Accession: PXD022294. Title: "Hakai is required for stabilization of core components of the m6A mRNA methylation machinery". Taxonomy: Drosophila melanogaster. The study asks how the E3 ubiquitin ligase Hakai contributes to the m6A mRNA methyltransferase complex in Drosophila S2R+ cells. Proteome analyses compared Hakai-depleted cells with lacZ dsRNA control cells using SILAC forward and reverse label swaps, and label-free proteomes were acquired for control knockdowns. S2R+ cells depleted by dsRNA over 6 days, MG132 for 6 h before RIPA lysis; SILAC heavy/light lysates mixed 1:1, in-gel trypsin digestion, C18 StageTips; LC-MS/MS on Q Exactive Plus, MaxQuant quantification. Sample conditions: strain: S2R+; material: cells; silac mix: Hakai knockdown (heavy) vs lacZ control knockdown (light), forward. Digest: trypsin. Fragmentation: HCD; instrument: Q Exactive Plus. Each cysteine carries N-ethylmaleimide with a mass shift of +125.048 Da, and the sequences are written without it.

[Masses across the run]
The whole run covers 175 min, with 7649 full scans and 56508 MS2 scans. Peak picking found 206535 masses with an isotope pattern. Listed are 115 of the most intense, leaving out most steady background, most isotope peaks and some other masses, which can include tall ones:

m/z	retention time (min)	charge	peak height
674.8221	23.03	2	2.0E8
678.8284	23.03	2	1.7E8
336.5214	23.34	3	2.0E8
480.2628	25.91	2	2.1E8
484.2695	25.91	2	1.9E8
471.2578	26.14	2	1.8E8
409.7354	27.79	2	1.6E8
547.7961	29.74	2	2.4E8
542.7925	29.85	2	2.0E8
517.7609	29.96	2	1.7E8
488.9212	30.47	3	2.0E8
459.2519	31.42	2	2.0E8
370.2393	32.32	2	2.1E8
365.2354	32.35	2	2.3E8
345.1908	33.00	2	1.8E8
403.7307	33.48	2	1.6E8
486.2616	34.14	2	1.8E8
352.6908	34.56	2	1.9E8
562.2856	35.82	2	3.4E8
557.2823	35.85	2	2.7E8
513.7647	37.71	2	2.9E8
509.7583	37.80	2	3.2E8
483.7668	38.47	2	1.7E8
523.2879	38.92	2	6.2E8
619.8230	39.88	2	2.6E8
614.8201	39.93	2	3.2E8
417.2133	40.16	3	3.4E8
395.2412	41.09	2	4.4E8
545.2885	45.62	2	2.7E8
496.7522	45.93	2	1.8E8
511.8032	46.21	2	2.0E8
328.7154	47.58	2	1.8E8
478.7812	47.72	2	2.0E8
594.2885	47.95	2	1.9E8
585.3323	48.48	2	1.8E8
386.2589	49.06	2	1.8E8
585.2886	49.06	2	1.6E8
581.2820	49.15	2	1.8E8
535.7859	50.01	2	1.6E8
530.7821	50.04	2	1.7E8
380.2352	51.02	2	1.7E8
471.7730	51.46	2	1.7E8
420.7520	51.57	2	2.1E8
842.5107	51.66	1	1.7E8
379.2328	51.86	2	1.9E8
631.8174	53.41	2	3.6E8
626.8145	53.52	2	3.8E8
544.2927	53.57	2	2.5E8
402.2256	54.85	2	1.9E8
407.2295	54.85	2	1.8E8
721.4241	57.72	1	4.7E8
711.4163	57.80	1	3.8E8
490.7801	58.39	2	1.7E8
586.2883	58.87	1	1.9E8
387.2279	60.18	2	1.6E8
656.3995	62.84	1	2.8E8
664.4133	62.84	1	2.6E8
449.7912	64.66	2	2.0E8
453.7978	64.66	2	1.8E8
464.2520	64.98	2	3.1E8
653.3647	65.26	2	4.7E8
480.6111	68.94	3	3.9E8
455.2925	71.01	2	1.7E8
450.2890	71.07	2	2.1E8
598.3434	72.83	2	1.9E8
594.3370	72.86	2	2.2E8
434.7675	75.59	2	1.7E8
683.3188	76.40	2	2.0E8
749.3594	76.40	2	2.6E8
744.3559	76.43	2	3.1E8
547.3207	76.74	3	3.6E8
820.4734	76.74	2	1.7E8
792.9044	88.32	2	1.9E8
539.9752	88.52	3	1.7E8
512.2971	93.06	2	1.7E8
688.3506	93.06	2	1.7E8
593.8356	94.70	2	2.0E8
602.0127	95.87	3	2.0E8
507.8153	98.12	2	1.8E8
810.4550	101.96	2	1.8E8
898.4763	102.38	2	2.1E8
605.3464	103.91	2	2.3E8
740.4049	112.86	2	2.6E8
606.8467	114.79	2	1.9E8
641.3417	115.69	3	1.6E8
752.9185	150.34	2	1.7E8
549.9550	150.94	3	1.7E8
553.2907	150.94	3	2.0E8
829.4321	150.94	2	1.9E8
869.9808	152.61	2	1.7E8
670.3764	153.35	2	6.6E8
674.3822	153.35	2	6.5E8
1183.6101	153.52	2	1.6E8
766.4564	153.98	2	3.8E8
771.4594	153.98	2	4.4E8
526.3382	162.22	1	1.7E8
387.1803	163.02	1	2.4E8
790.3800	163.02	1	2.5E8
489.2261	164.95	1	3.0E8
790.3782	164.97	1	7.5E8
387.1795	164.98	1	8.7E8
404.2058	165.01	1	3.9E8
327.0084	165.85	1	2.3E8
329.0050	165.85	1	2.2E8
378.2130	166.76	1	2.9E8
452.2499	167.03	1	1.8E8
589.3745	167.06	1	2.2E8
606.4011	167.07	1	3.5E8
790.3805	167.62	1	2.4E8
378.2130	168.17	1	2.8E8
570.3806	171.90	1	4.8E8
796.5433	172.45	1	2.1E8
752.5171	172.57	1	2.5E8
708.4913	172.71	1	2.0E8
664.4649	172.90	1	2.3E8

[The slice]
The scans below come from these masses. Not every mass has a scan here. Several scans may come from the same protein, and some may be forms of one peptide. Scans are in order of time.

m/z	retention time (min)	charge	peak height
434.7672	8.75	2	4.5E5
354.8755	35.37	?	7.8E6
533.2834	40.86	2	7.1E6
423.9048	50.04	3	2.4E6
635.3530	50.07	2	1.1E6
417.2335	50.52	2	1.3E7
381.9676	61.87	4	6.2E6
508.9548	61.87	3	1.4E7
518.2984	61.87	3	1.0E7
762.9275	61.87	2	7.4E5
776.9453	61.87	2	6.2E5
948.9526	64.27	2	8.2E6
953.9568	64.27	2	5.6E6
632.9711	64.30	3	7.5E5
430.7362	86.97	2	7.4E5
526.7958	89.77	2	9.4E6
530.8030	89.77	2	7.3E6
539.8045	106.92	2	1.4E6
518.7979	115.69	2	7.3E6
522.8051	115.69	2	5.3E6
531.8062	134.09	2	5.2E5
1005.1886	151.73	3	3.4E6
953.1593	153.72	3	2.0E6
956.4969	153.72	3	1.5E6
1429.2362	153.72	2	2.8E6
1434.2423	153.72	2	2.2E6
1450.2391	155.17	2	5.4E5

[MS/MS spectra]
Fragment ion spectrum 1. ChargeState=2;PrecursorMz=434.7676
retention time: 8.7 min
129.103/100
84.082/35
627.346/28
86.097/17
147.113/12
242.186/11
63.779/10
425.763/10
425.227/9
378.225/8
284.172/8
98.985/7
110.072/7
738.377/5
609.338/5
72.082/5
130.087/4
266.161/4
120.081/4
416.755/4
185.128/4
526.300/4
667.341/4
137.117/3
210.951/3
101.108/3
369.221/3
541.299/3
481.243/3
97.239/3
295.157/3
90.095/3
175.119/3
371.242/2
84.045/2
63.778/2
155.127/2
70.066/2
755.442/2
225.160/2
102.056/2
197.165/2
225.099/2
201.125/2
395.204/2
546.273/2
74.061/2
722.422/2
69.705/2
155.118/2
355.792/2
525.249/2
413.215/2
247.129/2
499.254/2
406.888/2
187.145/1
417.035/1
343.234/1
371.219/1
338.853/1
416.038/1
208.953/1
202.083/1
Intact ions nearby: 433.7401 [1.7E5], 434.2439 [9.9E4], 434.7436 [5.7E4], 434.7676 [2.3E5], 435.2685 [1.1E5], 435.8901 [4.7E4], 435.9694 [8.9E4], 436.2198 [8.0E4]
Peak assignments: 147.113 is y1 +K, 284.172 is y2 +H, 413.215 is y3 +E, 526.300 is y4 +I, 627.346 is y5 +T, 755.442 is y6 +K, 378.225 is y6 2+, 242.186 is b2 +LK, 343.234 is b3 +T, 722.422 is b6 +IEH, 129.103 is y1-H2O, 130.087 is y1-NH3, 266.161 is y2-H2O, 395.204 is y3-H2O, 609.338 is y5-H2O, 369.221 is y6-H2O 2+, 225.160 is b2-NH3, 425.763 is precursor-H2O 2+, 481.243 is int(TIEH), 74.061 is T immonium, 84.045 is E-H2O immonium, 84.082 is K-NH3 immonium, 86.097 is L/I immonium, 101.108 is K immonium, 102.056 is E immonium, 110.072 is H immonium
Best hit: LKTIEHK (prob. 0.99)
From: Carboxylic ester hydrolase (alpha-Est7, Q9VIB5)

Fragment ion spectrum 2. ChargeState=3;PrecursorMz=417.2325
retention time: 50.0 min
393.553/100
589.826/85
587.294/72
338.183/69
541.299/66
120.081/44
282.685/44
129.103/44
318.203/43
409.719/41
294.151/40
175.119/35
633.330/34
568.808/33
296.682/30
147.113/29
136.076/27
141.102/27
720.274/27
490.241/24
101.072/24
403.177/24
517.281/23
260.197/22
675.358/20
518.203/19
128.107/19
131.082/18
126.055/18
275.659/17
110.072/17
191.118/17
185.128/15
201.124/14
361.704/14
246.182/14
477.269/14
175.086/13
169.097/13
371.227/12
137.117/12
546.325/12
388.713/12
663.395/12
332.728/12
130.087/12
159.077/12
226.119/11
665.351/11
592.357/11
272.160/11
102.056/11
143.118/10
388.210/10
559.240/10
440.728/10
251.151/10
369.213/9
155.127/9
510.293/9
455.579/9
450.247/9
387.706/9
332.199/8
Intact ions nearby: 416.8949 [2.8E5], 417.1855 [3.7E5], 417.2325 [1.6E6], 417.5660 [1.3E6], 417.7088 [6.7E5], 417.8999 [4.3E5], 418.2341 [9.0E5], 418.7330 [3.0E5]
Peak assignments: 175.119 is y1 +R, 490.241 is y3 +WE, 587.294 is y4 +P, 294.151 is y4 2+, 477.269 is y7 2+ +RPI, 541.299 is y8 2+ +Q, 589.826 is y9 2+ +P, 393.553 is y9 3+, 169.097 is b2 +AP, 275.659 is b5 2+ +QRP, 663.395 is b6 +I, 332.199 is b6 2+, 141.102 is a2, 592.357 is int(PQRPI), 101.072 is Q immonium, 102.056 is E immonium
Best hit: APQRPIPWER (prob. 0.99)
From: Carboxylic ester hydrolase (alpha-Est7, Q9VIB5)

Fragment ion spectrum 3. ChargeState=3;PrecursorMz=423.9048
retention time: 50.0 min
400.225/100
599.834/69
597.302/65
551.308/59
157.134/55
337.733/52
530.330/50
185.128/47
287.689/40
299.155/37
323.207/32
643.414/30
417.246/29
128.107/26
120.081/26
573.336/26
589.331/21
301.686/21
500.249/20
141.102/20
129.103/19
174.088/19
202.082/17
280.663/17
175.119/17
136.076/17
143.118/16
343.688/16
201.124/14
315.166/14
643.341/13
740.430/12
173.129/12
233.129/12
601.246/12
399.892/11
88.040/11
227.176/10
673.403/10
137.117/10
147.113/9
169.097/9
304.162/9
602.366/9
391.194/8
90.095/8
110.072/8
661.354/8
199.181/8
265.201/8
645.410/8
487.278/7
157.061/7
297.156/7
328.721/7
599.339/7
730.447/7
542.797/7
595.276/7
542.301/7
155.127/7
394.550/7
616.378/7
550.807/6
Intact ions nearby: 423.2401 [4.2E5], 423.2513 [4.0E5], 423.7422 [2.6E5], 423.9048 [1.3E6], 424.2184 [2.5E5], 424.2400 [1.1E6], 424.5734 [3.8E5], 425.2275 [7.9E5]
Relative to scan 2, the neutral mass is about 20.02 Da heavier. Shared peaks include that scan's b2. Moved by the same mass, divided by the ion's charge: scan 2's y7 2+ to 487.278, y8 2+ to 551.308, y9 2+ to 599.834, y9 3+ to 400.225.
Peak assignments: 185.128 is y1 +R[+10.0083], 500.249 is y3 +WE, 597.302 is y4 +P, 299.155 is y4 2+, 487.278 is y7 2+ +R[+10.0083]PI, 551.308 is y8 2+ +Q, 599.834 is y9 2+ +P, 400.225 is y9 3+, 169.097 is b2 +AP, 297.156 is b3 +Q, 280.663 is b5 2+ +R[+10.0083]P, 673.403 is b6 +I, 542.797 is y8-NH3 2+, 141.102 is a2, 645.410 is a6, 602.366 is int(PQR[+10.0083]PI)
Best hit: APQR[+10.0083]PIPWER[+10.0083] (prob. 0.99)
From: Carboxylic ester hydrolase (alpha-Est7, Q9VIB5)

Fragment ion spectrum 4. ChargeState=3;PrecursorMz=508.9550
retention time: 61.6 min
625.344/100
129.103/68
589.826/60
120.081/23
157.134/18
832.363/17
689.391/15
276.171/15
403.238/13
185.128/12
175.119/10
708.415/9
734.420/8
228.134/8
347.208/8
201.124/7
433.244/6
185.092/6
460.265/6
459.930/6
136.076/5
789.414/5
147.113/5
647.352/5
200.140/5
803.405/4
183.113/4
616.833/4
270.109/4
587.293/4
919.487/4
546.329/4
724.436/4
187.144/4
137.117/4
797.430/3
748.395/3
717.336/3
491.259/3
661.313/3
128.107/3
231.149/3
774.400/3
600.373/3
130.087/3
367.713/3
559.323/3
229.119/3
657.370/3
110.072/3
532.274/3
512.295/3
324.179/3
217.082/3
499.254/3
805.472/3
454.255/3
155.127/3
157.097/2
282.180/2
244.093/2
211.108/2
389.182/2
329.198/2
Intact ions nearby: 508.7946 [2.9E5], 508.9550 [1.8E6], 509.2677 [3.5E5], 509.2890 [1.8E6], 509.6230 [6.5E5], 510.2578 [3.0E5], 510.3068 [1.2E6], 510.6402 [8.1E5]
Compared with scan 2, this peptide measures about 275.17 Da heavier. Shared peaks include that scan's y1, y4 and y9 2+.
Peak assignments: 175.119 is y1 +R, 587.293 is y4 +PWE, 797.430 is y6 +PI, 589.826 is y9 2+ +PQR, 625.344 is y10 2+ +A, 689.391 is y11 2+ +K, 459.930 is y11 3+, 276.171 is b2 +FK, 347.208 is b3 +A, 616.833 is y10-NH3 2+, 329.198 is b3-H2O, 200.140 is int(KA), 120.081 is F immonium, 460.265 is y11 3+ iso1
Best hit: FKAPQRPIPWER (prob. 0.99)
From: Carboxylic ester hydrolase (alpha-Est7, Q9VIB5)

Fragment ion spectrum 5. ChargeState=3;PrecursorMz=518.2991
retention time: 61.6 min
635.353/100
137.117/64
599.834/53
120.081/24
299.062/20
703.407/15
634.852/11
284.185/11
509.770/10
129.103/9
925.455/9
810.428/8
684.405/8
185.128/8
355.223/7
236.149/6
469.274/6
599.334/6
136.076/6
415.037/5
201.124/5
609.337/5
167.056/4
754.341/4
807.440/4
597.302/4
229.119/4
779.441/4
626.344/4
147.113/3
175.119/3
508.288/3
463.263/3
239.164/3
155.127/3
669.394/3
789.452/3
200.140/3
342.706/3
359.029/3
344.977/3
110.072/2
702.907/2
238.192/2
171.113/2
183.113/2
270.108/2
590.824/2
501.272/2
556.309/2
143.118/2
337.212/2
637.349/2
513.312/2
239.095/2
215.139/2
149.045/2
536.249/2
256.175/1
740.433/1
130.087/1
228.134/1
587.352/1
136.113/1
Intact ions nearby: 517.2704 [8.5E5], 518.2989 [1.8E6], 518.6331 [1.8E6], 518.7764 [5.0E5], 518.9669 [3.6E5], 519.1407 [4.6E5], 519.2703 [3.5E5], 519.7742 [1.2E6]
Relative to scan 3, this peptide measures about 283.18 Da heavier. Shared peaks include scan 3's y1, y4 and y9 2+.
Peak assignments: 185.128 is y1 +R[+10.0083], 597.302 is y4 +PWE, 807.440 is y6 +PI, 599.834 is y9 2+ +PQR[+10.0083], 635.353 is y10 2+ +A, 703.407 is y11 2+ +K[+8.0142], 469.274 is y11 3+, 284.185 is b2 +FK[+8.0142], 355.223 is b3 +A, 590.824 is y9-H2O 2+, 626.344 is y10-H2O 2+, 337.212 is b3-H2O, 463.263 is int(APQR[+10.0083]), 120.081 is F immonium
Best hit: FK[+8.0142]APQR[+10.0083]PIPWER[+10.0083] (prob. 0.99)
From: Carboxylic ester hydrolase (alpha-Est7, Q9VIB5)

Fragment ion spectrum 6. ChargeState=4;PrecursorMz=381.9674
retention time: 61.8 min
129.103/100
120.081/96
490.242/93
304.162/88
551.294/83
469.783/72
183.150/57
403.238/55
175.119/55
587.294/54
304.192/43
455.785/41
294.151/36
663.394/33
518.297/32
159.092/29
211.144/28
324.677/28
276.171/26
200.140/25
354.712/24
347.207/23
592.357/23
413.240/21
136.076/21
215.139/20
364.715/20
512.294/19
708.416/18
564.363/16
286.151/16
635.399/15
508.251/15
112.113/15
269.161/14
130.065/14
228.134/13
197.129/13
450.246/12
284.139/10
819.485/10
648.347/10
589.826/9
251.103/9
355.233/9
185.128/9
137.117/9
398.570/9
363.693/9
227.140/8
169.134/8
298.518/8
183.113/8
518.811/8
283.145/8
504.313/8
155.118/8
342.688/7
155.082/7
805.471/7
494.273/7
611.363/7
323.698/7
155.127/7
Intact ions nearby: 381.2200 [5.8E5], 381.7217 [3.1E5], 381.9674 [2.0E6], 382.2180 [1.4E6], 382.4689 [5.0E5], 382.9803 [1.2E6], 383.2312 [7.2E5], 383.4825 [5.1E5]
The same neutral mass as scan 4, at another charge and at about the same time. Recurring here: scan 4's b2, b3, y1, y4 and y9 2+.
Peak assignments: 175.119 is y1 +R, 304.162 is y2 +E, 490.242 is y3 +W, 587.294 is y4 +P, 294.151 is y4 2+, 589.826 is y9 2+, 276.171 is b2 +FK, 347.207 is b3 +A, 364.715 is b6 2+ +PQR, 413.240 is b7 2+ +P, 469.783 is b8 2+ +I, 286.151 is y2-H2O, 494.273 is int(PIPW), 592.357 is int(PQRPI), 120.081 is F immonium, 159.092 is W immonium
Best hit: FKAPQRPIPWER (prob. 0.99)
From: Carboxylic ester hydrolase (alpha-Est7, Q9VIB5)

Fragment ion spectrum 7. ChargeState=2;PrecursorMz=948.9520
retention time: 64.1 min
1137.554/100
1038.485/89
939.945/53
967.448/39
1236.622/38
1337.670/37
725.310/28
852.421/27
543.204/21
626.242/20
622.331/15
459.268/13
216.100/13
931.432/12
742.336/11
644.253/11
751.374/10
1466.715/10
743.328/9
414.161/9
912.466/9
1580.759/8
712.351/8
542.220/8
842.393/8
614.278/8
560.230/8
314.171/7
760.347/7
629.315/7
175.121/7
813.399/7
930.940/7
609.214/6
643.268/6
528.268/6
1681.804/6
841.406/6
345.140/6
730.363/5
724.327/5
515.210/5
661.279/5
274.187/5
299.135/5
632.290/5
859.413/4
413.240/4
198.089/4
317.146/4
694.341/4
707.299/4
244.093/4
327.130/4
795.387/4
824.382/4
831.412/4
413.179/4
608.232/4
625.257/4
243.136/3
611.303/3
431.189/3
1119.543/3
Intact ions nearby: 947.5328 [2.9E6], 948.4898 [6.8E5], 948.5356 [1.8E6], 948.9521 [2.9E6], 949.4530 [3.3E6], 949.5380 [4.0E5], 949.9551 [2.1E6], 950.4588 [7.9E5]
Peak assignments: 175.121 is y1 +R, 274.187 is y2 +V, 459.268 is y4 +GQ, 622.331 is y5 +Y, 751.374 is y6 +E, 852.421 is y7 +T, 967.448 is y8 +D, 1038.485 is y9 +A, 1137.554 is y10 +V, 1236.622 is y11 +V, 1337.670 is y12 +T, 1466.715 is y13 +E, 1580.759 is y14 +N, 1681.804 is y15 +T, 841.406 is y15 2+, 216.100 is b2 +QS, 317.146 is b3 +T, 431.189 is b4 +N, 560.230 is b5 +E, 661.279 is b6 +T, 760.347 is b7 +V, 859.413 is b8 +V, 1119.543 is y10-H2O, 198.089 is b2-H2O, 299.135 is b3-H2O, 413.179 is b4-H2O, 414.161 is b4-NH3, 542.220 is b5-H2O, 543.204 is b5-NH3, 643.268 is b6-H2O, 644.253 is b6-NH3, 742.336 is b7-H2O, 743.328 is b7-NH3, 842.393 is b8-NH3, 939.945 is precursor-H2O 2+, 244.093 is int(NE), 327.130 is int(TNE-H2O), 345.140 is int(TNE)
Best hit: QSTNETVVADTEYGQVR (prob. 0.99)
From: Carboxylic ester hydrolase (alpha-Est7, Q9VIB5)

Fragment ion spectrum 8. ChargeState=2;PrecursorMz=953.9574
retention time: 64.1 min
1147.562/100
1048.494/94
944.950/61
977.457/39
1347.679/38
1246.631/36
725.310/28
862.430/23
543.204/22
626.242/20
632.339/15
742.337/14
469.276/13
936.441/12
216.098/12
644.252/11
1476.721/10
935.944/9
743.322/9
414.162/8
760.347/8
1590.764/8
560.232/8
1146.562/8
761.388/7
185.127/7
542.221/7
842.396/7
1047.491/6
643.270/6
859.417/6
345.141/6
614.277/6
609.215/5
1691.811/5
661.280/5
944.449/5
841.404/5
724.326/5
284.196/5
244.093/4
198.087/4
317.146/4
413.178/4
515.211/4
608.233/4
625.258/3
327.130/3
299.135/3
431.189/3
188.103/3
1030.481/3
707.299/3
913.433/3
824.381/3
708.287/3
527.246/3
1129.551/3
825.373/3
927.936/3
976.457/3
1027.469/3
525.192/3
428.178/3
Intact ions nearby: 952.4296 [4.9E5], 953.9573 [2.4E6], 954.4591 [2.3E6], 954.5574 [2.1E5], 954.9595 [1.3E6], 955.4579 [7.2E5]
Compared with scan 7, this peptide measures about 10.01 Da heavier. Shared peaks include that scan's b2, b3, b4, b5, b6, b7 and b8. Moved by the same mass: scan 7's y1 to 185.127, y2 to 284.196, y4 to 469.276, y5 to 632.339, y6 to 761.388.
Peak assignments: 185.127 is y1 +R[+10.0083], 284.196 is y2 +V, 469.276 is y4 +GQ, 632.339 is y5 +Y, 761.388 is y6 +E, 862.430 is y7 +T, 977.457 is y8 +D, 1048.494 is y9 +A, 1147.562 is y10 +V, 1246.631 is y11 +V, 1347.679 is y12 +T, 1476.721 is y13 +E, 1590.764 is y14 +N, 1691.811 is y15 +T, 216.098 is b2 +QS, 317.146 is b3 +T, 431.189 is b4 +N, 560.232 is b5 +E, 661.280 is b6 +T, 760.347 is b7 +V, 859.417 is b8 +V, 1030.481 is y9-H2O, 1129.551 is y10-H2O, 198.087 is b2-H2O, 299.135 is b3-H2O, 413.178 is b4-H2O, 414.162 is b4-NH3, 542.221 is b5-H2O, 543.204 is b5-NH3, 643.270 is b6-H2O, 644.252 is b6-NH3, 742.337 is b7-H2O, 743.322 is b7-NH3, 841.404 is b8-H2O, 842.396 is b8-NH3, 913.433 is b9-NH3, 1027.469 is b10-H2O, 188.103 is a2, 944.950 is precursor-H2O 2+, 244.093 is int(NE), 327.130 is int(TNE-H2O), 345.141 is int(TNE)
Best hit: QSTNETVVADTEYGQVR[+10.0083] (prob. 0.99)
From: Carboxylic ester hydrolase (alpha-Est7, Q9VIB5)

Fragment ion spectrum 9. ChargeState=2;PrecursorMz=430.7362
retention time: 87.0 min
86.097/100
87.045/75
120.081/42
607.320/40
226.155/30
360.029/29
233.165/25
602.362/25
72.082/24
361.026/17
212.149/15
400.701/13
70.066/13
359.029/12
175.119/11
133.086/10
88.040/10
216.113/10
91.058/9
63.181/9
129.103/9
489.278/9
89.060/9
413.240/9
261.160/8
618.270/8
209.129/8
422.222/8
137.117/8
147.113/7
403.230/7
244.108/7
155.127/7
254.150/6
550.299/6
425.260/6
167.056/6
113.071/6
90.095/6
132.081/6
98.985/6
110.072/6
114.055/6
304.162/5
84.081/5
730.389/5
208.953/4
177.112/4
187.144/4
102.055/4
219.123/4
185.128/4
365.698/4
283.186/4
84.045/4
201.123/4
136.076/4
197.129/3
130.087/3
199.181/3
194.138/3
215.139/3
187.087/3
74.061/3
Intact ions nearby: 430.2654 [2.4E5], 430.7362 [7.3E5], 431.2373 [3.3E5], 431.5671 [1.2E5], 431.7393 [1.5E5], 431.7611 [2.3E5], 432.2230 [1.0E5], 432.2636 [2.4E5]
Peak assignments: 175.119 is y1 +R, 304.162 is y2 +E, 403.230 is y3 +V, 550.299 is y4 +F, 607.320 is y5 +G, 254.150 is b2 +[+26.0157]-NL, 113.071 is a1, 226.155 is a2, 422.222 is precursor-NH3 2+, 72.082 is V immonium, 84.045 is E-H2O immonium, 86.097 is L/I immonium, 102.055 is E immonium, 120.081 is F immonium
Best hit: [+26.0157]-NLGFVER (prob. 0.70)
From: Carboxylic ester hydrolase (alpha-Est7, Q9VIB5), if the peptide is right

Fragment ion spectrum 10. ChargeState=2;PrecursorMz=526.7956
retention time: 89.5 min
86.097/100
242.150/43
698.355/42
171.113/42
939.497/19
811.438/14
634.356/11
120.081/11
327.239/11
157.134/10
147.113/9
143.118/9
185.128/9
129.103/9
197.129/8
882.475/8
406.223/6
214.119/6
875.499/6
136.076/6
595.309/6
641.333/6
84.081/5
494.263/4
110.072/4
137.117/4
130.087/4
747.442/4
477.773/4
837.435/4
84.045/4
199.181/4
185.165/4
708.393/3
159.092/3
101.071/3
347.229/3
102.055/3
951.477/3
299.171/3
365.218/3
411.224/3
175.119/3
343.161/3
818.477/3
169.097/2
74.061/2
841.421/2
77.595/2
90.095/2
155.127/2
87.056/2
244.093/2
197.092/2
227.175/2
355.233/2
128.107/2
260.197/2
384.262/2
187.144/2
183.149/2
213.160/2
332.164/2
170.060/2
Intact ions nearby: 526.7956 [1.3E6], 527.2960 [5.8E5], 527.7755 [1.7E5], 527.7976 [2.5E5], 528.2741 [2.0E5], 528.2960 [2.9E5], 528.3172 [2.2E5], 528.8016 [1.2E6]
Peak assignments: 147.113 is y1 +K, 260.197 is y2 +L, 347.229 is y3 +S, 494.263 is y4 +M[+15.9949], 641.333 is y5 +F, 698.355 is y6 +G, 811.438 is y7 +L, 406.223 is y7 2+, 882.475 is y8 +A, 939.497 is y9 +G, 171.113 is b2 +LG, 242.150 is b3 +A, 355.233 is b4 +L, 129.103 is y1-H2O, 130.087 is y1-NH3, 634.356 is y6-CH4SO, 747.442 is y7-CH4SO, 818.477 is y8-CH4SO, 875.499 is y9-CH4SO, 143.118 is a2, 327.239 is a4, 157.134 is int(AL-CO), 185.128 is int(AL), 299.171 is int(GALG), 84.081 is K-NH3 immonium, 86.097 is L/I immonium, 120.081 is F immonium
Best hit: LGALGFM[+15.9949]SLK (prob. 0.99)
From: Carboxylic ester hydrolase (alpha-Est7, Q9VIB5)

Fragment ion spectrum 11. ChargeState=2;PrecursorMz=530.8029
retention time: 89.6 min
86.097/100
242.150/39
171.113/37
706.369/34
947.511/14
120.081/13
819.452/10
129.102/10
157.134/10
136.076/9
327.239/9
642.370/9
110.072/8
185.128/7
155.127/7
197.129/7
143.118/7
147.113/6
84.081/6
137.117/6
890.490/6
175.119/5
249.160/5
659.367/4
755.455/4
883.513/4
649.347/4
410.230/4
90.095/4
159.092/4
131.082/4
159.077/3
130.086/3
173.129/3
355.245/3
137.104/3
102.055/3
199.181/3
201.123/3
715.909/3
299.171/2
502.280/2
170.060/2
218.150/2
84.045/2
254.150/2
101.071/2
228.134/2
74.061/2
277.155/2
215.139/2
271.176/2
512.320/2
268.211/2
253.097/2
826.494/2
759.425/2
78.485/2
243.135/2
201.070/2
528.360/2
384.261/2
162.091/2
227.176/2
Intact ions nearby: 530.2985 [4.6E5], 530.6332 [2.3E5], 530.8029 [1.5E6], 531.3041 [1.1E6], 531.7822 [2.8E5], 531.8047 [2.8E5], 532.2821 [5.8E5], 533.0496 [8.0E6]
Compared with scan 10, the neutral mass is about 8.01 Da heavier. The peaks in common include scan 10's b2 and b3. Moved by the same mass: that scan's y1 to 155.127, y2 to 268.211, y3 to 355.245, y4 to 502.280, y5 to 649.347.
Peak assignments: 155.127 is y1 +K[+8.0142], 268.211 is y2 +L, 355.245 is y3 +S, 502.280 is y4 +M[+15.9949], 649.347 is y5 +F, 819.452 is y7 +LG, 410.230 is y7 2+, 890.490 is y8 +A, 947.511 is y9 +G, 171.113 is b2 +LG, 242.150 is b3 +A, 137.117 is y1-H2O, 642.370 is y6-CH4SO, 755.455 is y7-CH4SO, 826.494 is y8-CH4SO, 883.513 is y9-CH4SO, 143.118 is a2, 157.134 is int(AL-CO), 173.129 is int(SL-CO), 185.128 is int(AL), 201.123 is int(SL), 299.171 is int(GALG), 86.097 is L/I immonium, 120.081 is F immonium
Best hit: LGALGFM[+15.9949]SLK[+8.0142] (prob. 0.99)
From: Carboxylic ester hydrolase (alpha-Est7, Q9VIB5)

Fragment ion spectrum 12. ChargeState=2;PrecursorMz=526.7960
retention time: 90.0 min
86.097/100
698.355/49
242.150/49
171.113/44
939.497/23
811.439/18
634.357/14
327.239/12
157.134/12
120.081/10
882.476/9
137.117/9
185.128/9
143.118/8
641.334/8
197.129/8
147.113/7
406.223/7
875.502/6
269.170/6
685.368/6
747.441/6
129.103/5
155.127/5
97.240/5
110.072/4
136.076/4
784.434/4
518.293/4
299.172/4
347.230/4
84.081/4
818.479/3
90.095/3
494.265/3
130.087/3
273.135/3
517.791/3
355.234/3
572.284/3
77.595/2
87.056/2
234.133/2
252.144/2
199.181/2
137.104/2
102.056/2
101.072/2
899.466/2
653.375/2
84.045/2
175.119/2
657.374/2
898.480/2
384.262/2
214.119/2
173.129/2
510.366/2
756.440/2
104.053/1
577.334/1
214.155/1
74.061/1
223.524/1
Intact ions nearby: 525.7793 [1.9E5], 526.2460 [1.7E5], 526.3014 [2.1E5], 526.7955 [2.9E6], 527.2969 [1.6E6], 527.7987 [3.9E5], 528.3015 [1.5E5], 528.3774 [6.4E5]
The same precursor as scan 10 and at about the same time. Shared peaks include scan 10's y3, y4, y5, y6, y7, y7 2+, y8 and y9.
Peak assignments: 147.113 is y1 +K, 347.230 is y3 +SL, 494.265 is y4 +M[+15.9949], 641.334 is y5 +F, 698.355 is y6 +G, 811.439 is y7 +L, 406.223 is y7 2+, 882.476 is y8 +A, 939.497 is y9 +G, 171.113 is b2 +LG, 242.150 is b3 +A, 355.234 is b4 +L, 129.103 is y1-H2O, 130.087 is y1-NH3, 577.334 is y5-CH4SO, 634.357 is y6-CH4SO, 747.441 is y7-CH4SO, 818.479 is y8-CH4SO, 875.502 is y9-CH4SO, 143.118 is a2, 214.155 is a3, 327.239 is a4, 517.791 is precursor-H2O 2+, 157.134 is int(AL-CO), 185.128 is int(AL), 299.172 is int(GALG), 84.081 is K-NH3 immonium, 86.097 is L/I immonium, 104.053 is M immonium, 120.081 is F immonium
Best hit: LGALGFM[+15.9949]SLK (prob. 0.99)
From: Carboxylic ester hydrolase (alpha-Est7, Q9VIB5)

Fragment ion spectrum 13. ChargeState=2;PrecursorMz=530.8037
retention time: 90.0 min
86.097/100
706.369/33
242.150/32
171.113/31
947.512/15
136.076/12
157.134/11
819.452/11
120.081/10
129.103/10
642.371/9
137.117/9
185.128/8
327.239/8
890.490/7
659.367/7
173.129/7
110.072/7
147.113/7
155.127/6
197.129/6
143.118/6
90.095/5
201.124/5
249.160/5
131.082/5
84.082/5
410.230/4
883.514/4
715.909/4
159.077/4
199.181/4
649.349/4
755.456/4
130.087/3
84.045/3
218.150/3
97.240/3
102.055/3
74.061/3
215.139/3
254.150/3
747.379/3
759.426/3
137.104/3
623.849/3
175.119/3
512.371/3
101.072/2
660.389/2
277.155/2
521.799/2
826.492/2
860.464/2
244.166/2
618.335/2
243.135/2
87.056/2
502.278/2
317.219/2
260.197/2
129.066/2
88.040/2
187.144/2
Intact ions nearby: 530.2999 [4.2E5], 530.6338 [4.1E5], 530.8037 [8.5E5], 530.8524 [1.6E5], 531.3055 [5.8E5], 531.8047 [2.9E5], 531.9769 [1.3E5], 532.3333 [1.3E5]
The same precursor as scan 11 and at about the same time. The peaks in common include that scan's b3, y1, y4, y5, y7, y7 2+, y8 and y9.
Peak assignments: 155.127 is y1 +K[+8.0142], 502.278 is y4 +M[+15.9949]SL, 649.349 is y5 +F, 819.452 is y7 +LG, 410.230 is y7 2+, 890.490 is y8 +A, 947.512 is y9 +G, 171.113 is b2 +LG, 242.150 is b3 +A, 137.117 is y1-H2O, 642.371 is y6-CH4SO, 755.456 is y7-CH4SO, 826.492 is y8-CH4SO, 883.514 is y9-CH4SO, 143.118 is a2, 521.799 is precursor-H2O 2+, 101.072 is int(GA-CO), 129.066 is int(GA), 157.134 is int(AL-CO), 173.129 is int(SL-CO), 185.128 is int(AL), 201.124 is int(SL), 86.097 is L/I immonium, 120.081 is F immonium
Best hit: LGALGFM[+15.9949]SLK[+8.0142] (prob. 0.99)
From: Carboxylic ester hydrolase (alpha-Est7, Q9VIB5)

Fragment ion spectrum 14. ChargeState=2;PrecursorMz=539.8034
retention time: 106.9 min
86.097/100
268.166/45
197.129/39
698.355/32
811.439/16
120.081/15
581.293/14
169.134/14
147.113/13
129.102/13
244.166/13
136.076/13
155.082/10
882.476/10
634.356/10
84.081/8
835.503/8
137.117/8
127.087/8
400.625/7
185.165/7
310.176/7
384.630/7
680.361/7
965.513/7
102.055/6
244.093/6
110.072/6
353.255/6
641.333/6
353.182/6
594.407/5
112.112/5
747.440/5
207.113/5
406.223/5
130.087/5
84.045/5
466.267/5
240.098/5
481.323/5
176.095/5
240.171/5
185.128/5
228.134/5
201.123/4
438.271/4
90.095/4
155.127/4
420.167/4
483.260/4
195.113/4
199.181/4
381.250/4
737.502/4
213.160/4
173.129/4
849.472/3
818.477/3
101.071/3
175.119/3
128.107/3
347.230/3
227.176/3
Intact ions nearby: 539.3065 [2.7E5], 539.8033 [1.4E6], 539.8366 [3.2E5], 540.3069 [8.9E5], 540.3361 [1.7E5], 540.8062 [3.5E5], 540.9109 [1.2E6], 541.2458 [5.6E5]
Peak assignments: none
Best hit: not identified

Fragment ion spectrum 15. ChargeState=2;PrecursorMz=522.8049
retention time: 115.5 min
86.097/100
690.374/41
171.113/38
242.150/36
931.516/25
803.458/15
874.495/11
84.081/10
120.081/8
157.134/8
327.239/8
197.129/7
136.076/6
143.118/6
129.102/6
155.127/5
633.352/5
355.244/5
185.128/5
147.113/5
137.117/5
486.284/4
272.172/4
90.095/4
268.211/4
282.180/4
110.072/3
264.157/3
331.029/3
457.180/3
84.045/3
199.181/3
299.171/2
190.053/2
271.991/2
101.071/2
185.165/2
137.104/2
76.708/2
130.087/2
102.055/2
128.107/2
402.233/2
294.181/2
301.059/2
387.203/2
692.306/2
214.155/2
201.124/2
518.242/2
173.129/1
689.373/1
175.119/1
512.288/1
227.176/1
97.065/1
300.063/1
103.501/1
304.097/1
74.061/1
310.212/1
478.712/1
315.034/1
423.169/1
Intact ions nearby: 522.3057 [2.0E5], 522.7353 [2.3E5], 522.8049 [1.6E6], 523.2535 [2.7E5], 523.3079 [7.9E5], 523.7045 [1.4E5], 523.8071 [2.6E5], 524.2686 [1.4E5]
Relative to scan 11, the neutral mass is about 16.00 Da lighter. The peaks in common include that scan's b2, b3, y1, y2 and y3. Shifted by that mass, divided by the ion's charge: that scan's y4 to 486.284, y5 to 633.352, y7 to 803.458, y7 2+ to 402.233, y8 to 874.495.
Peak assignments: 155.127 is y1 +K[+8.0142], 268.211 is y2 +L, 355.244 is y3 +S, 486.284 is y4 +M, 633.352 is y5 +F, 803.458 is y7 +LG, 402.233 is y7 2+, 874.495 is y8 +A, 931.516 is y9 +G, 171.113 is b2 +LG, 242.150 is b3 +A, 137.117 is y1-H2O, 143.118 is a2, 214.155 is a3, 157.134 is int(AL-CO), 173.129 is int(SL-CO), 185.128 is int(AL), 201.124 is int(SL), 299.171 is int(GALG), 423.169 is int(GFMS), 86.097 is L/I immonium, 120.081 is F immonium
Best hit: LGALGFMSLK[+8.0142] (prob. 0.99)
From: Carboxylic ester hydrolase (alpha-Est7, Q9VIB5)

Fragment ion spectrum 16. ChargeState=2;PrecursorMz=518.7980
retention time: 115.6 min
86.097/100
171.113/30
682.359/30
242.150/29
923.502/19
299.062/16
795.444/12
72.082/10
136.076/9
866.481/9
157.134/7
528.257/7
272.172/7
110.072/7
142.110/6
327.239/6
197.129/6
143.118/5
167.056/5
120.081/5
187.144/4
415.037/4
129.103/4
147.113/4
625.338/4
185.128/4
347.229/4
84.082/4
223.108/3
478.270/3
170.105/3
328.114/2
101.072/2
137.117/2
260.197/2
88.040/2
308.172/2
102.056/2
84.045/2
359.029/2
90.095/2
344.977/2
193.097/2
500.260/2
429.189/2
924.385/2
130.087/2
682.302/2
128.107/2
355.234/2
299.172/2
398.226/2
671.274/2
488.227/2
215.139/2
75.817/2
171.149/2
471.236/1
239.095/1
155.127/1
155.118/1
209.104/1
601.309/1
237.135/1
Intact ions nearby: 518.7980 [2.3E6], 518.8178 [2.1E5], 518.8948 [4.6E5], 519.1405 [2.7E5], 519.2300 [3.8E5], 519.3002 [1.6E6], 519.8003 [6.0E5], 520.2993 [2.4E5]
Relative to scan 15, this peptide measures about 8.01 Da lighter. Recurring here: that scan's b2 and b3. Moved by the same mass: scan 15's y1 to 147.113, y2 to 260.197, y3 to 347.229, y4 to 478.270, y5 to 625.338.
Peak assignments: 147.113 is y1 +K, 260.197 is y2 +L, 347.229 is y3 +S, 478.270 is y4 +M, 625.338 is y5 +F, 682.359 is y6 +G, 795.444 is y7 +L, 398.226 is y7 2+, 866.481 is y8 +A, 923.502 is y9 +G, 171.113 is b2 +LG, 242.150 is b3 +A, 355.234 is b4 +L, 129.103 is y1-H2O, 130.087 is y1-NH3, 143.118 is a2, 327.239 is a4, 157.134 is int(AL-CO), 185.128 is int(AL), 299.172 is int(GALG), 84.082 is K-NH3 immonium, 86.097 is L/I immonium, 120.081 is F immonium
Best hit: LGALGFMSLK (prob. 0.99)
From: Carboxylic ester hydrolase (alpha-Est7, Q9VIB5)

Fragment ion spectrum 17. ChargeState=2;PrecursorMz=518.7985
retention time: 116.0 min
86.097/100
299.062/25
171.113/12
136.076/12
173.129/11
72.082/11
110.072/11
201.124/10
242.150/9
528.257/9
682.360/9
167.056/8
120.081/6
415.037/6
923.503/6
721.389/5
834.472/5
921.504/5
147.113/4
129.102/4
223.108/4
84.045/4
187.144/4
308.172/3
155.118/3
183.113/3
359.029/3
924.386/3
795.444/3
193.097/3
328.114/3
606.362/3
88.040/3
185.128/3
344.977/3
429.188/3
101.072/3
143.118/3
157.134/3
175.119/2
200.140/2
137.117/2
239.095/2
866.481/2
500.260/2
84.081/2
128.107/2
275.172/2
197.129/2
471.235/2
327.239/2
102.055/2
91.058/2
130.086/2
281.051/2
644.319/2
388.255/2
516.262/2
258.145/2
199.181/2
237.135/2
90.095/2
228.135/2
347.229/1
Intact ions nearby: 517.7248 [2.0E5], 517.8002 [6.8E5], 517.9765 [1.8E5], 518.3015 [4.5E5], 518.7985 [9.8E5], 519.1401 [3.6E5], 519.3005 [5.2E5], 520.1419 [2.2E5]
The same precursor as scan 16 and at about the same time. Recurring here: that scan's b2, b3, y1, y3, y6, y7, y8 and y9.
Peak assignments: 147.113 is y1 +K, 347.229 is y3 +SL, 682.360 is y6 +GFM, 795.444 is y7 +L, 866.481 is y8 +A, 923.503 is y9 +G, 171.113 is b2 +LG, 242.150 is b3 +A, 129.102 is y1-H2O, 130.086 is y1-NH3, 143.118 is a2, 157.134 is int(AL-CO), 173.129 is int(SL-CO), 183.113 is int(SL-H2O), 185.128 is int(AL), 201.124 is int(SL), 84.081 is K-NH3 immonium, 86.097 is L/I immonium, 120.081 is F immonium
Best hit: LGALGFMSLK (prob. 0.99)
From: Carboxylic ester hydrolase (alpha-Est7, Q9VIB5)

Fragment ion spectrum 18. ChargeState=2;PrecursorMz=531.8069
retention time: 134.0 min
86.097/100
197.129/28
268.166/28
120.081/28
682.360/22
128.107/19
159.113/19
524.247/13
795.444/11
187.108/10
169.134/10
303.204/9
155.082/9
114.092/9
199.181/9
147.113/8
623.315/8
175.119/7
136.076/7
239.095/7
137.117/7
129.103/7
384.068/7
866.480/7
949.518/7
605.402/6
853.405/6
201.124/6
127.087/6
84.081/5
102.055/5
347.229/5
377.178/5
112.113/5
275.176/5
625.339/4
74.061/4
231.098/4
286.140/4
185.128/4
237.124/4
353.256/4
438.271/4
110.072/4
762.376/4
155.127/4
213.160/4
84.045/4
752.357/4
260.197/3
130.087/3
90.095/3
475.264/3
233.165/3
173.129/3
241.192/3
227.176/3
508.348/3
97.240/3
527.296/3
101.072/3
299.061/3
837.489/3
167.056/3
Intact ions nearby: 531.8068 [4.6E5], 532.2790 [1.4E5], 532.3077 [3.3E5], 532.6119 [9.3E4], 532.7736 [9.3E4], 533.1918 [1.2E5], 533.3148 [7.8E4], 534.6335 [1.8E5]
Peak assignments: none
Best hit: unidentified

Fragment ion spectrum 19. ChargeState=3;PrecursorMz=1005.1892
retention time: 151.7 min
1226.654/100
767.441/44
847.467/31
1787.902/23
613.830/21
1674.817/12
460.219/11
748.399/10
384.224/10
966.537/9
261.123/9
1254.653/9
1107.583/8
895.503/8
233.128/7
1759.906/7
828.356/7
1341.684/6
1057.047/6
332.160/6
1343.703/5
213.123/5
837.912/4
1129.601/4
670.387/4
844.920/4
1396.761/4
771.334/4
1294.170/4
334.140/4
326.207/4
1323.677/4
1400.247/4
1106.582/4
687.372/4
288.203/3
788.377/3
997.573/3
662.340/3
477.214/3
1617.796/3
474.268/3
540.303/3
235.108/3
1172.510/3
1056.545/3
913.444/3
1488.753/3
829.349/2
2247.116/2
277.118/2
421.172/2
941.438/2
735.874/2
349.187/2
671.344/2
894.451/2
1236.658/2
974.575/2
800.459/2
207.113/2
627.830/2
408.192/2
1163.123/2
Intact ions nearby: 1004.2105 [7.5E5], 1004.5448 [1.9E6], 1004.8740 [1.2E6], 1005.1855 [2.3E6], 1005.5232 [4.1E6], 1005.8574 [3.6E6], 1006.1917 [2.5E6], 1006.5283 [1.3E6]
Peak assignments: 288.203 is y2 +LR, 474.268 is y4 +GE, 670.387 is y6 +PV, 767.441 is y7 +P, 384.224 is y7 2+, 895.503 is y8 +Q, 966.537 is y9 +A, 1129.601 is y10 +Y, 1226.654 is y11 +P, 613.830 is y11 2+, 1396.761 is y13 +GI, 1759.906 is y16 +SFE, 748.399 is b6, 847.467 is b7 +V, 1107.583 is b9 +PY, 1254.653 is b10 +F, 627.830 is b10 2+, 1341.684 is b11 +S, 671.344 is b11 2+, 1488.753 is b12 +F, 1617.796 is b13 +E, 1674.817 is b14 +G, 837.912 is b14 2+, 1787.902 is b15 +I, 894.451 is b15 2+, 2247.116 is b19, 1323.677 is b11-H2O, 662.340 is b11-H2O 2+, 735.874 is b12-H2O 2+, 207.113 is int(FS-CO), 233.128 is int(PY-CO), 235.108 is int(FS), 261.123 is int(PY), 277.118 is int(FE), 332.160 is int(PYA), 334.140 is int(FEG), 408.192 is int(PYF), 421.172 is int(SFEG), 460.219 is int(PYAQ), 771.334 is int(PYFSFE)
Best hit: RLSLYDVPYFSFEGIPYAQPPVGELR (prob. 0.99)
From: Carboxylic ester hydrolase (alpha-Est7, Q9VIB5)

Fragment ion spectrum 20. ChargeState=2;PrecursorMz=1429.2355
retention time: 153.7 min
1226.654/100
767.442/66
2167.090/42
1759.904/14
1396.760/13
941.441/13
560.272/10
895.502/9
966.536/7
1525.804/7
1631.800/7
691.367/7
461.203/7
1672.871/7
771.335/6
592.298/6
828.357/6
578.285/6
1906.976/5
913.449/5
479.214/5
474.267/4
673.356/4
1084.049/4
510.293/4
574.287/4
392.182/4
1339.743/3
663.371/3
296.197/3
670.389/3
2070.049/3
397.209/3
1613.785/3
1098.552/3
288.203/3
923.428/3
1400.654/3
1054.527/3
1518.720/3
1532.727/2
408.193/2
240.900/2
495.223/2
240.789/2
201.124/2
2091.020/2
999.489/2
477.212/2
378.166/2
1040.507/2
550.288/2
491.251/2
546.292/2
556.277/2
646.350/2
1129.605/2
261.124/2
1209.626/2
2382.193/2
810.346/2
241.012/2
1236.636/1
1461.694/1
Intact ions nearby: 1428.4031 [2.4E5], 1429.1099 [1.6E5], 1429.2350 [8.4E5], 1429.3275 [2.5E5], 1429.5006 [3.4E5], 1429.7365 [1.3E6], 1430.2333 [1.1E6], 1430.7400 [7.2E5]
Against scan 19, this peptide measures about 156.09 Da lighter. Recurring here: that scan's y6, y7, y8, y9, y10, y11, y13 and y16. Moved by the same mass: scan 19's b6 to 592.298 (b5 here), b7 to 691.367 (b6 here), b10 to 1098.552 (b9 here), b13 to 1461.694 (b12 here), b14 to 1518.720 (b13 here).
Peak assignments: 288.203 is y2 +LR, 474.267 is y4 +GE, 670.389 is y6 +PV, 767.442 is y7 +P, 895.502 is y8 +Q, 966.536 is y9 +A, 1129.605 is y10 +Y, 1226.654 is y11 +P, 1339.743 is y12 +I, 1396.760 is y13 +G, 1525.804 is y14 +E, 1672.871 is y15 +F, 1759.904 is y16 +S, 1906.976 is y17 +F, 2070.049 is y18 +Y, 2167.090 is y19 +P, 1084.049 is y19 2+, 201.124 is b2 +LS, 592.298 is b5 +LYD, 691.367 is b6 +V, 1098.552 is b9 +PYF, 1461.694 is b12 +SFE, 1518.720 is b13 +G, 1631.800 is b14 +I, 2091.020 is b18, 1209.626 is y11-NH3, 296.197 is b3-H2O, 574.287 is b5-H2O, 673.356 is b6-H2O, 1613.785 is b14-H2O, 663.371 is a6, 261.124 is int(PY), 378.166 is int(YDV), 392.182 is int(LYD), 397.209 is int(EGIP), 408.193 is int(PYF), 479.214 is int(SLYD), 491.251 is int(LYDV), 495.223 is int(PYFS), 771.335 is int(PYFSFE)
Best hit: LSLYDVPYFSFEGIPYAQPPVGELR (prob. 0.99)
From: Carboxylic ester hydrolase (alpha-Est7, Q9VIB5)

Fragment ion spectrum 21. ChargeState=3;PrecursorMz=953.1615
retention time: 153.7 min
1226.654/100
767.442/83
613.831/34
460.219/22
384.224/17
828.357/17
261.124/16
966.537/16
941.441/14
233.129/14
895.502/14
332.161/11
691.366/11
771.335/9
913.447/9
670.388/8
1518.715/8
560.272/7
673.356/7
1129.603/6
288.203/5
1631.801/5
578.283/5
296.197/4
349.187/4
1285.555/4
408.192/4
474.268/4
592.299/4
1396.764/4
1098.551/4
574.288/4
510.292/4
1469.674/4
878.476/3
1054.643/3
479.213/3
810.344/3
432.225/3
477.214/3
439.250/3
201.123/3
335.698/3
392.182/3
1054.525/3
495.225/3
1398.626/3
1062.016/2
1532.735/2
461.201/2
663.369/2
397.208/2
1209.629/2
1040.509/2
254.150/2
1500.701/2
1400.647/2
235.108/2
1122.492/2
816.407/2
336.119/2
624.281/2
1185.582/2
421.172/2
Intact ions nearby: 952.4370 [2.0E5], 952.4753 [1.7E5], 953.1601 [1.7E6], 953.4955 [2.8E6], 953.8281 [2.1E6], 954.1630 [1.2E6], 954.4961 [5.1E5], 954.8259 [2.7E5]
Same neutral mass as scan 20, in a different charge state and at about the same time. Shared peaks include scan 20's y4, y6, y7, y8, y9, y10, y11 and y13.
Peak assignments: 288.203 is y2 +LR, 474.268 is y4 +GE, 670.388 is y6 +PV, 335.698 is y6 2+, 767.442 is y7 +P, 384.224 is y7 2+, 895.502 is y8 +Q, 966.537 is y9 +A, 1129.603 is y10 +Y, 1226.654 is y11 +P, 613.831 is y11 2+, 1396.764 is y13 +GI, 201.123 is b2 +LS, 592.299 is b5 +LYD, 691.366 is b6 +V, 1098.551 is b9 +PYF, 1185.582 is b10 +S, 1518.715 is b13 +FEG, 1631.801 is b14 +I, 878.476 is y8-NH3, 439.250 is y8-H2O 2+, 1209.629 is y11-NH3, 296.197 is b3-H2O, 574.288 is b5-H2O, 673.356 is b6-H2O, 1500.701 is b13-H2O, 663.369 is a6, 233.129 is int(PY-CO), 235.108 is int(FS), 254.150 is int(PVG), 261.124 is int(PY), 332.161 is int(PYA), 392.182 is int(LYD), 397.208 is int(EGIP), 408.192 is int(PYF), 421.172 is int(SFEG), 460.219 is int(PYAQ), 479.213 is int(SLYD), 495.225 is int(PYFS), 771.335 is int(PYFSFE)
Best hit: LSLYDVPYFSFEGIPYAQPPVGELR (prob. 0.90)
From: Carboxylic ester hydrolase (alpha-Est7, Q9VIB5)

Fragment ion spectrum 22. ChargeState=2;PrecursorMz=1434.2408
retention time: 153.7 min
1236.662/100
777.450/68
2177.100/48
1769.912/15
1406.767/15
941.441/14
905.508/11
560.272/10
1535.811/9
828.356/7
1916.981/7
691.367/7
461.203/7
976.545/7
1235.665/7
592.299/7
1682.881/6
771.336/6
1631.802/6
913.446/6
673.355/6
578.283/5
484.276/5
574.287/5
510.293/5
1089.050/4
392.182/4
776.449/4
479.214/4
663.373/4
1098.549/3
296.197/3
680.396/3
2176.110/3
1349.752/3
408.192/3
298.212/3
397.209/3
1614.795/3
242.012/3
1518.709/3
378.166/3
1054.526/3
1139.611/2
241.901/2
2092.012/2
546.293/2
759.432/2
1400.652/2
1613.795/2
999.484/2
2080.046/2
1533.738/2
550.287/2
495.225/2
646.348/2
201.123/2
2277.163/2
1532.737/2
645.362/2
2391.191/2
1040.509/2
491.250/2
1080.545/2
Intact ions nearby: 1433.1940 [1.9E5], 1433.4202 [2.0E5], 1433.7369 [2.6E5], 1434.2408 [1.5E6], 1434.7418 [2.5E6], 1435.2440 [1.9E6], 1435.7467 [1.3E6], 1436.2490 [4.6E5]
Relative to scan 21, this peptide measures about 10.00 Da heavier. Shared peaks include scan 21's b2, b5, b6, b9, b13 and b14. Moved by the same mass: that scan's y2 to 298.212, y4 to 484.276, y6 to 680.396, y7 to 777.450, y8 to 905.508.
Peak assignments: 298.212 is y2 +LR[+10.0083], 484.276 is y4 +GE, 680.396 is y6 +PV, 777.450 is y7 +P, 905.508 is y8 +Q, 976.545 is y9 +A, 1139.611 is y10 +Y, 1236.662 is y11 +P, 1349.752 is y12 +I, 1406.767 is y13 +G, 1535.811 is y14 +E, 1682.881 is y15 +F, 1769.912 is y16 +S, 1916.981 is y17 +F, 2080.046 is y18 +Y, 2177.100 is y19 +P, 1089.050 is y19 2+, 2391.191 is y21 +DV, 201.123 is b2 +LS, 592.299 is b5 +LYD, 691.367 is b6 +V, 1098.549 is b9 +PYF, 1518.709 is b13, 1631.802 is b14 +I, 663.373 is y6-NH3, 759.432 is y7-H2O, 296.197 is b3-H2O, 574.287 is b5-H2O, 673.355 is b6-H2O, 1080.545 is b9-H2O, 1613.795 is b14-H2O, 378.166 is int(YDV), 392.182 is int(LYD), 397.209 is int(EGIP), 408.192 is int(PYF), 479.214 is int(SLYD), 491.250 is int(LYDV), 495.225 is int(PYFS), 771.336 is int(PYFSFE), 1614.795 is b14-H2O iso1
Best hit: LSLYDVPYFSFEGIPYAQPPVGELR[+10.0083] (prob. 0.99)
From: Carboxylic ester hydrolase (alpha-Est7, Q9VIB5)

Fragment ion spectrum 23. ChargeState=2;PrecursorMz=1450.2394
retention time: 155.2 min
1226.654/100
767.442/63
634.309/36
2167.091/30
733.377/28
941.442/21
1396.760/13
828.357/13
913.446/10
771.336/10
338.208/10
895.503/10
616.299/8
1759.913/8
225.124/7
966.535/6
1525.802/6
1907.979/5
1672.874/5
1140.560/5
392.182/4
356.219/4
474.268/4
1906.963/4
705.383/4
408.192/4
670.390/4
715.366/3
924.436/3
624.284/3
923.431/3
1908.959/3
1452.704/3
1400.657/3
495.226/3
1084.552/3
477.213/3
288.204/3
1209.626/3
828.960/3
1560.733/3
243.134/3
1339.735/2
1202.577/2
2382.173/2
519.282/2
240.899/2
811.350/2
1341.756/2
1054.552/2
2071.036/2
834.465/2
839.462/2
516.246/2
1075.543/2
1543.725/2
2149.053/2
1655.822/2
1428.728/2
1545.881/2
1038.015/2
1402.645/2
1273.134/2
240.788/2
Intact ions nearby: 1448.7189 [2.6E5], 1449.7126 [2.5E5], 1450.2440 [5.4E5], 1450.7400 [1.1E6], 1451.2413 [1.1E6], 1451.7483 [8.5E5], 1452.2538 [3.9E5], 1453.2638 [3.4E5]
Relative to scan 21, the neutral mass is about 42.00 Da heavier. The peaks in common include scan 21's y2, y4, y6, y7, y8, y9, y11 and y13. Shifted by that mass: scan 21's b5 to 634.309, b6 to 733.377, b9 to 1140.560, b13 to 1560.733.
Peak assignments: 288.204 is y2 +LR, 474.268 is y4 +GE, 670.390 is y6 +PV, 767.442 is y7 +P, 895.503 is y8 +Q, 966.535 is y9 +A, 1226.654 is y11 +PY, 1339.735 is y12 +I, 1396.760 is y13 +G, 1525.802 is y14 +E, 1672.874 is y15 +F, 1759.913 is y16 +S, 1906.963 is y17 +F, 2167.091 is y19 +PY, 243.134 is b2 +[+42.0106]-LS, 356.219 is b3 +L, 519.282 is b4 +Y, 634.309 is b5 +D, 733.377 is b6 +V, 1140.560 is b9 +PYF, 1560.733 is b13, 1209.626 is y11-NH3, 1075.543 is y19-NH3 2+, 225.124 is b2-H2O, 338.208 is b3-H2O, 616.299 is b5-H2O, 715.366 is b6-H2O, 705.383 is a6, 392.182 is int(LYD), 408.192 is int(PYF), 495.226 is int(PYFS), 771.336 is int(PYFSFE), 1907.979 is y17 iso1
Best hit: [+42.0106]-LSLYDVPYFSFEGIPYAQPPVGELR (prob. 0.85)
From: Carboxylic ester hydrolase (alpha-Est7, Q9VIB5)

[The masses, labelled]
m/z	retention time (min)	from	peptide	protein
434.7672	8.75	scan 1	LKTIEHK	alpha-Est7
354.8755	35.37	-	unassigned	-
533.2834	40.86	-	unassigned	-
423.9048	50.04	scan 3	APQR[+10.0083]PIPWER[+10.0083]	alpha-Est7
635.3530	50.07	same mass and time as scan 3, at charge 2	APQR[+10.0083]PIPWER[+10.0083]	alpha-Est7
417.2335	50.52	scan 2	APQRPIPWER	alpha-Est7
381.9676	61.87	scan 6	FKAPQRPIPWER	alpha-Est7
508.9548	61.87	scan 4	FKAPQRPIPWER	alpha-Est7
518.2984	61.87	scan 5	FK[+8.0142]APQR[+10.0083]PIPWER[+10.0083]	alpha-Est7
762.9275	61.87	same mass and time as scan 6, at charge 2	FKAPQRPIPWER	alpha-Est7
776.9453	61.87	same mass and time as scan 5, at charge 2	FK[+8.0142]APQR[+10.0083]PIPWER[+10.0083]	alpha-Est7
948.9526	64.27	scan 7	QSTNETVVADTEYGQVR	alpha-Est7
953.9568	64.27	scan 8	QSTNETVVADTEYGQVR[+10.0083]	alpha-Est7
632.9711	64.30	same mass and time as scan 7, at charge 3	QSTNETVVADTEYGQVR	alpha-Est7
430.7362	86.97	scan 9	[+26.0157]-NLGFVER (uncertain)	alpha-Est7, if the peptide is right
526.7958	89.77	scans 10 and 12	LGALGFM[+15.9949]SLK	alpha-Est7
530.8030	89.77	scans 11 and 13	LGALGFM[+15.9949]SLK[+8.0142]	alpha-Est7
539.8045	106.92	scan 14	unassigned	-
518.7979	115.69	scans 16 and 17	LGALGFMSLK	alpha-Est7
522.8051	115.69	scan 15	LGALGFMSLK[+8.0142]	alpha-Est7
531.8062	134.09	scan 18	unassigned	-
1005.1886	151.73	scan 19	RLSLYDVPYFSFEGIPYAQPPVGELR	alpha-Est7
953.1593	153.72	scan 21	LSLYDVPYFSFEGIPYAQPPVGELR	alpha-Est7
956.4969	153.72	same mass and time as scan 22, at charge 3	LSLYDVPYFSFEGIPYAQPPVGELR[+10.0083]	alpha-Est7
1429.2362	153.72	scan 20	LSLYDVPYFSFEGIPYAQPPVGELR	alpha-Est7
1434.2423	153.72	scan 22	LSLYDVPYFSFEGIPYAQPPVGELR[+10.0083]	alpha-Est7
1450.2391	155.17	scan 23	[+42.0106]-LSLYDVPYFSFEGIPYAQPPVGELR	alpha-Est7

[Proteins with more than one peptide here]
- Scans 1, 2, 3, 4, 5, 6, 7, 8, 10, 11, 12, 13, 15, 16, 17, 19, 20, 21, 22 and 23: 7 peptides of Carboxylic ester hydrolase (alpha-Est7, Q9VIB5). These scans cover residues 15-21, 27-43, 47-84 and 167-176 of its 572 residues. Scan 9 may belong here too.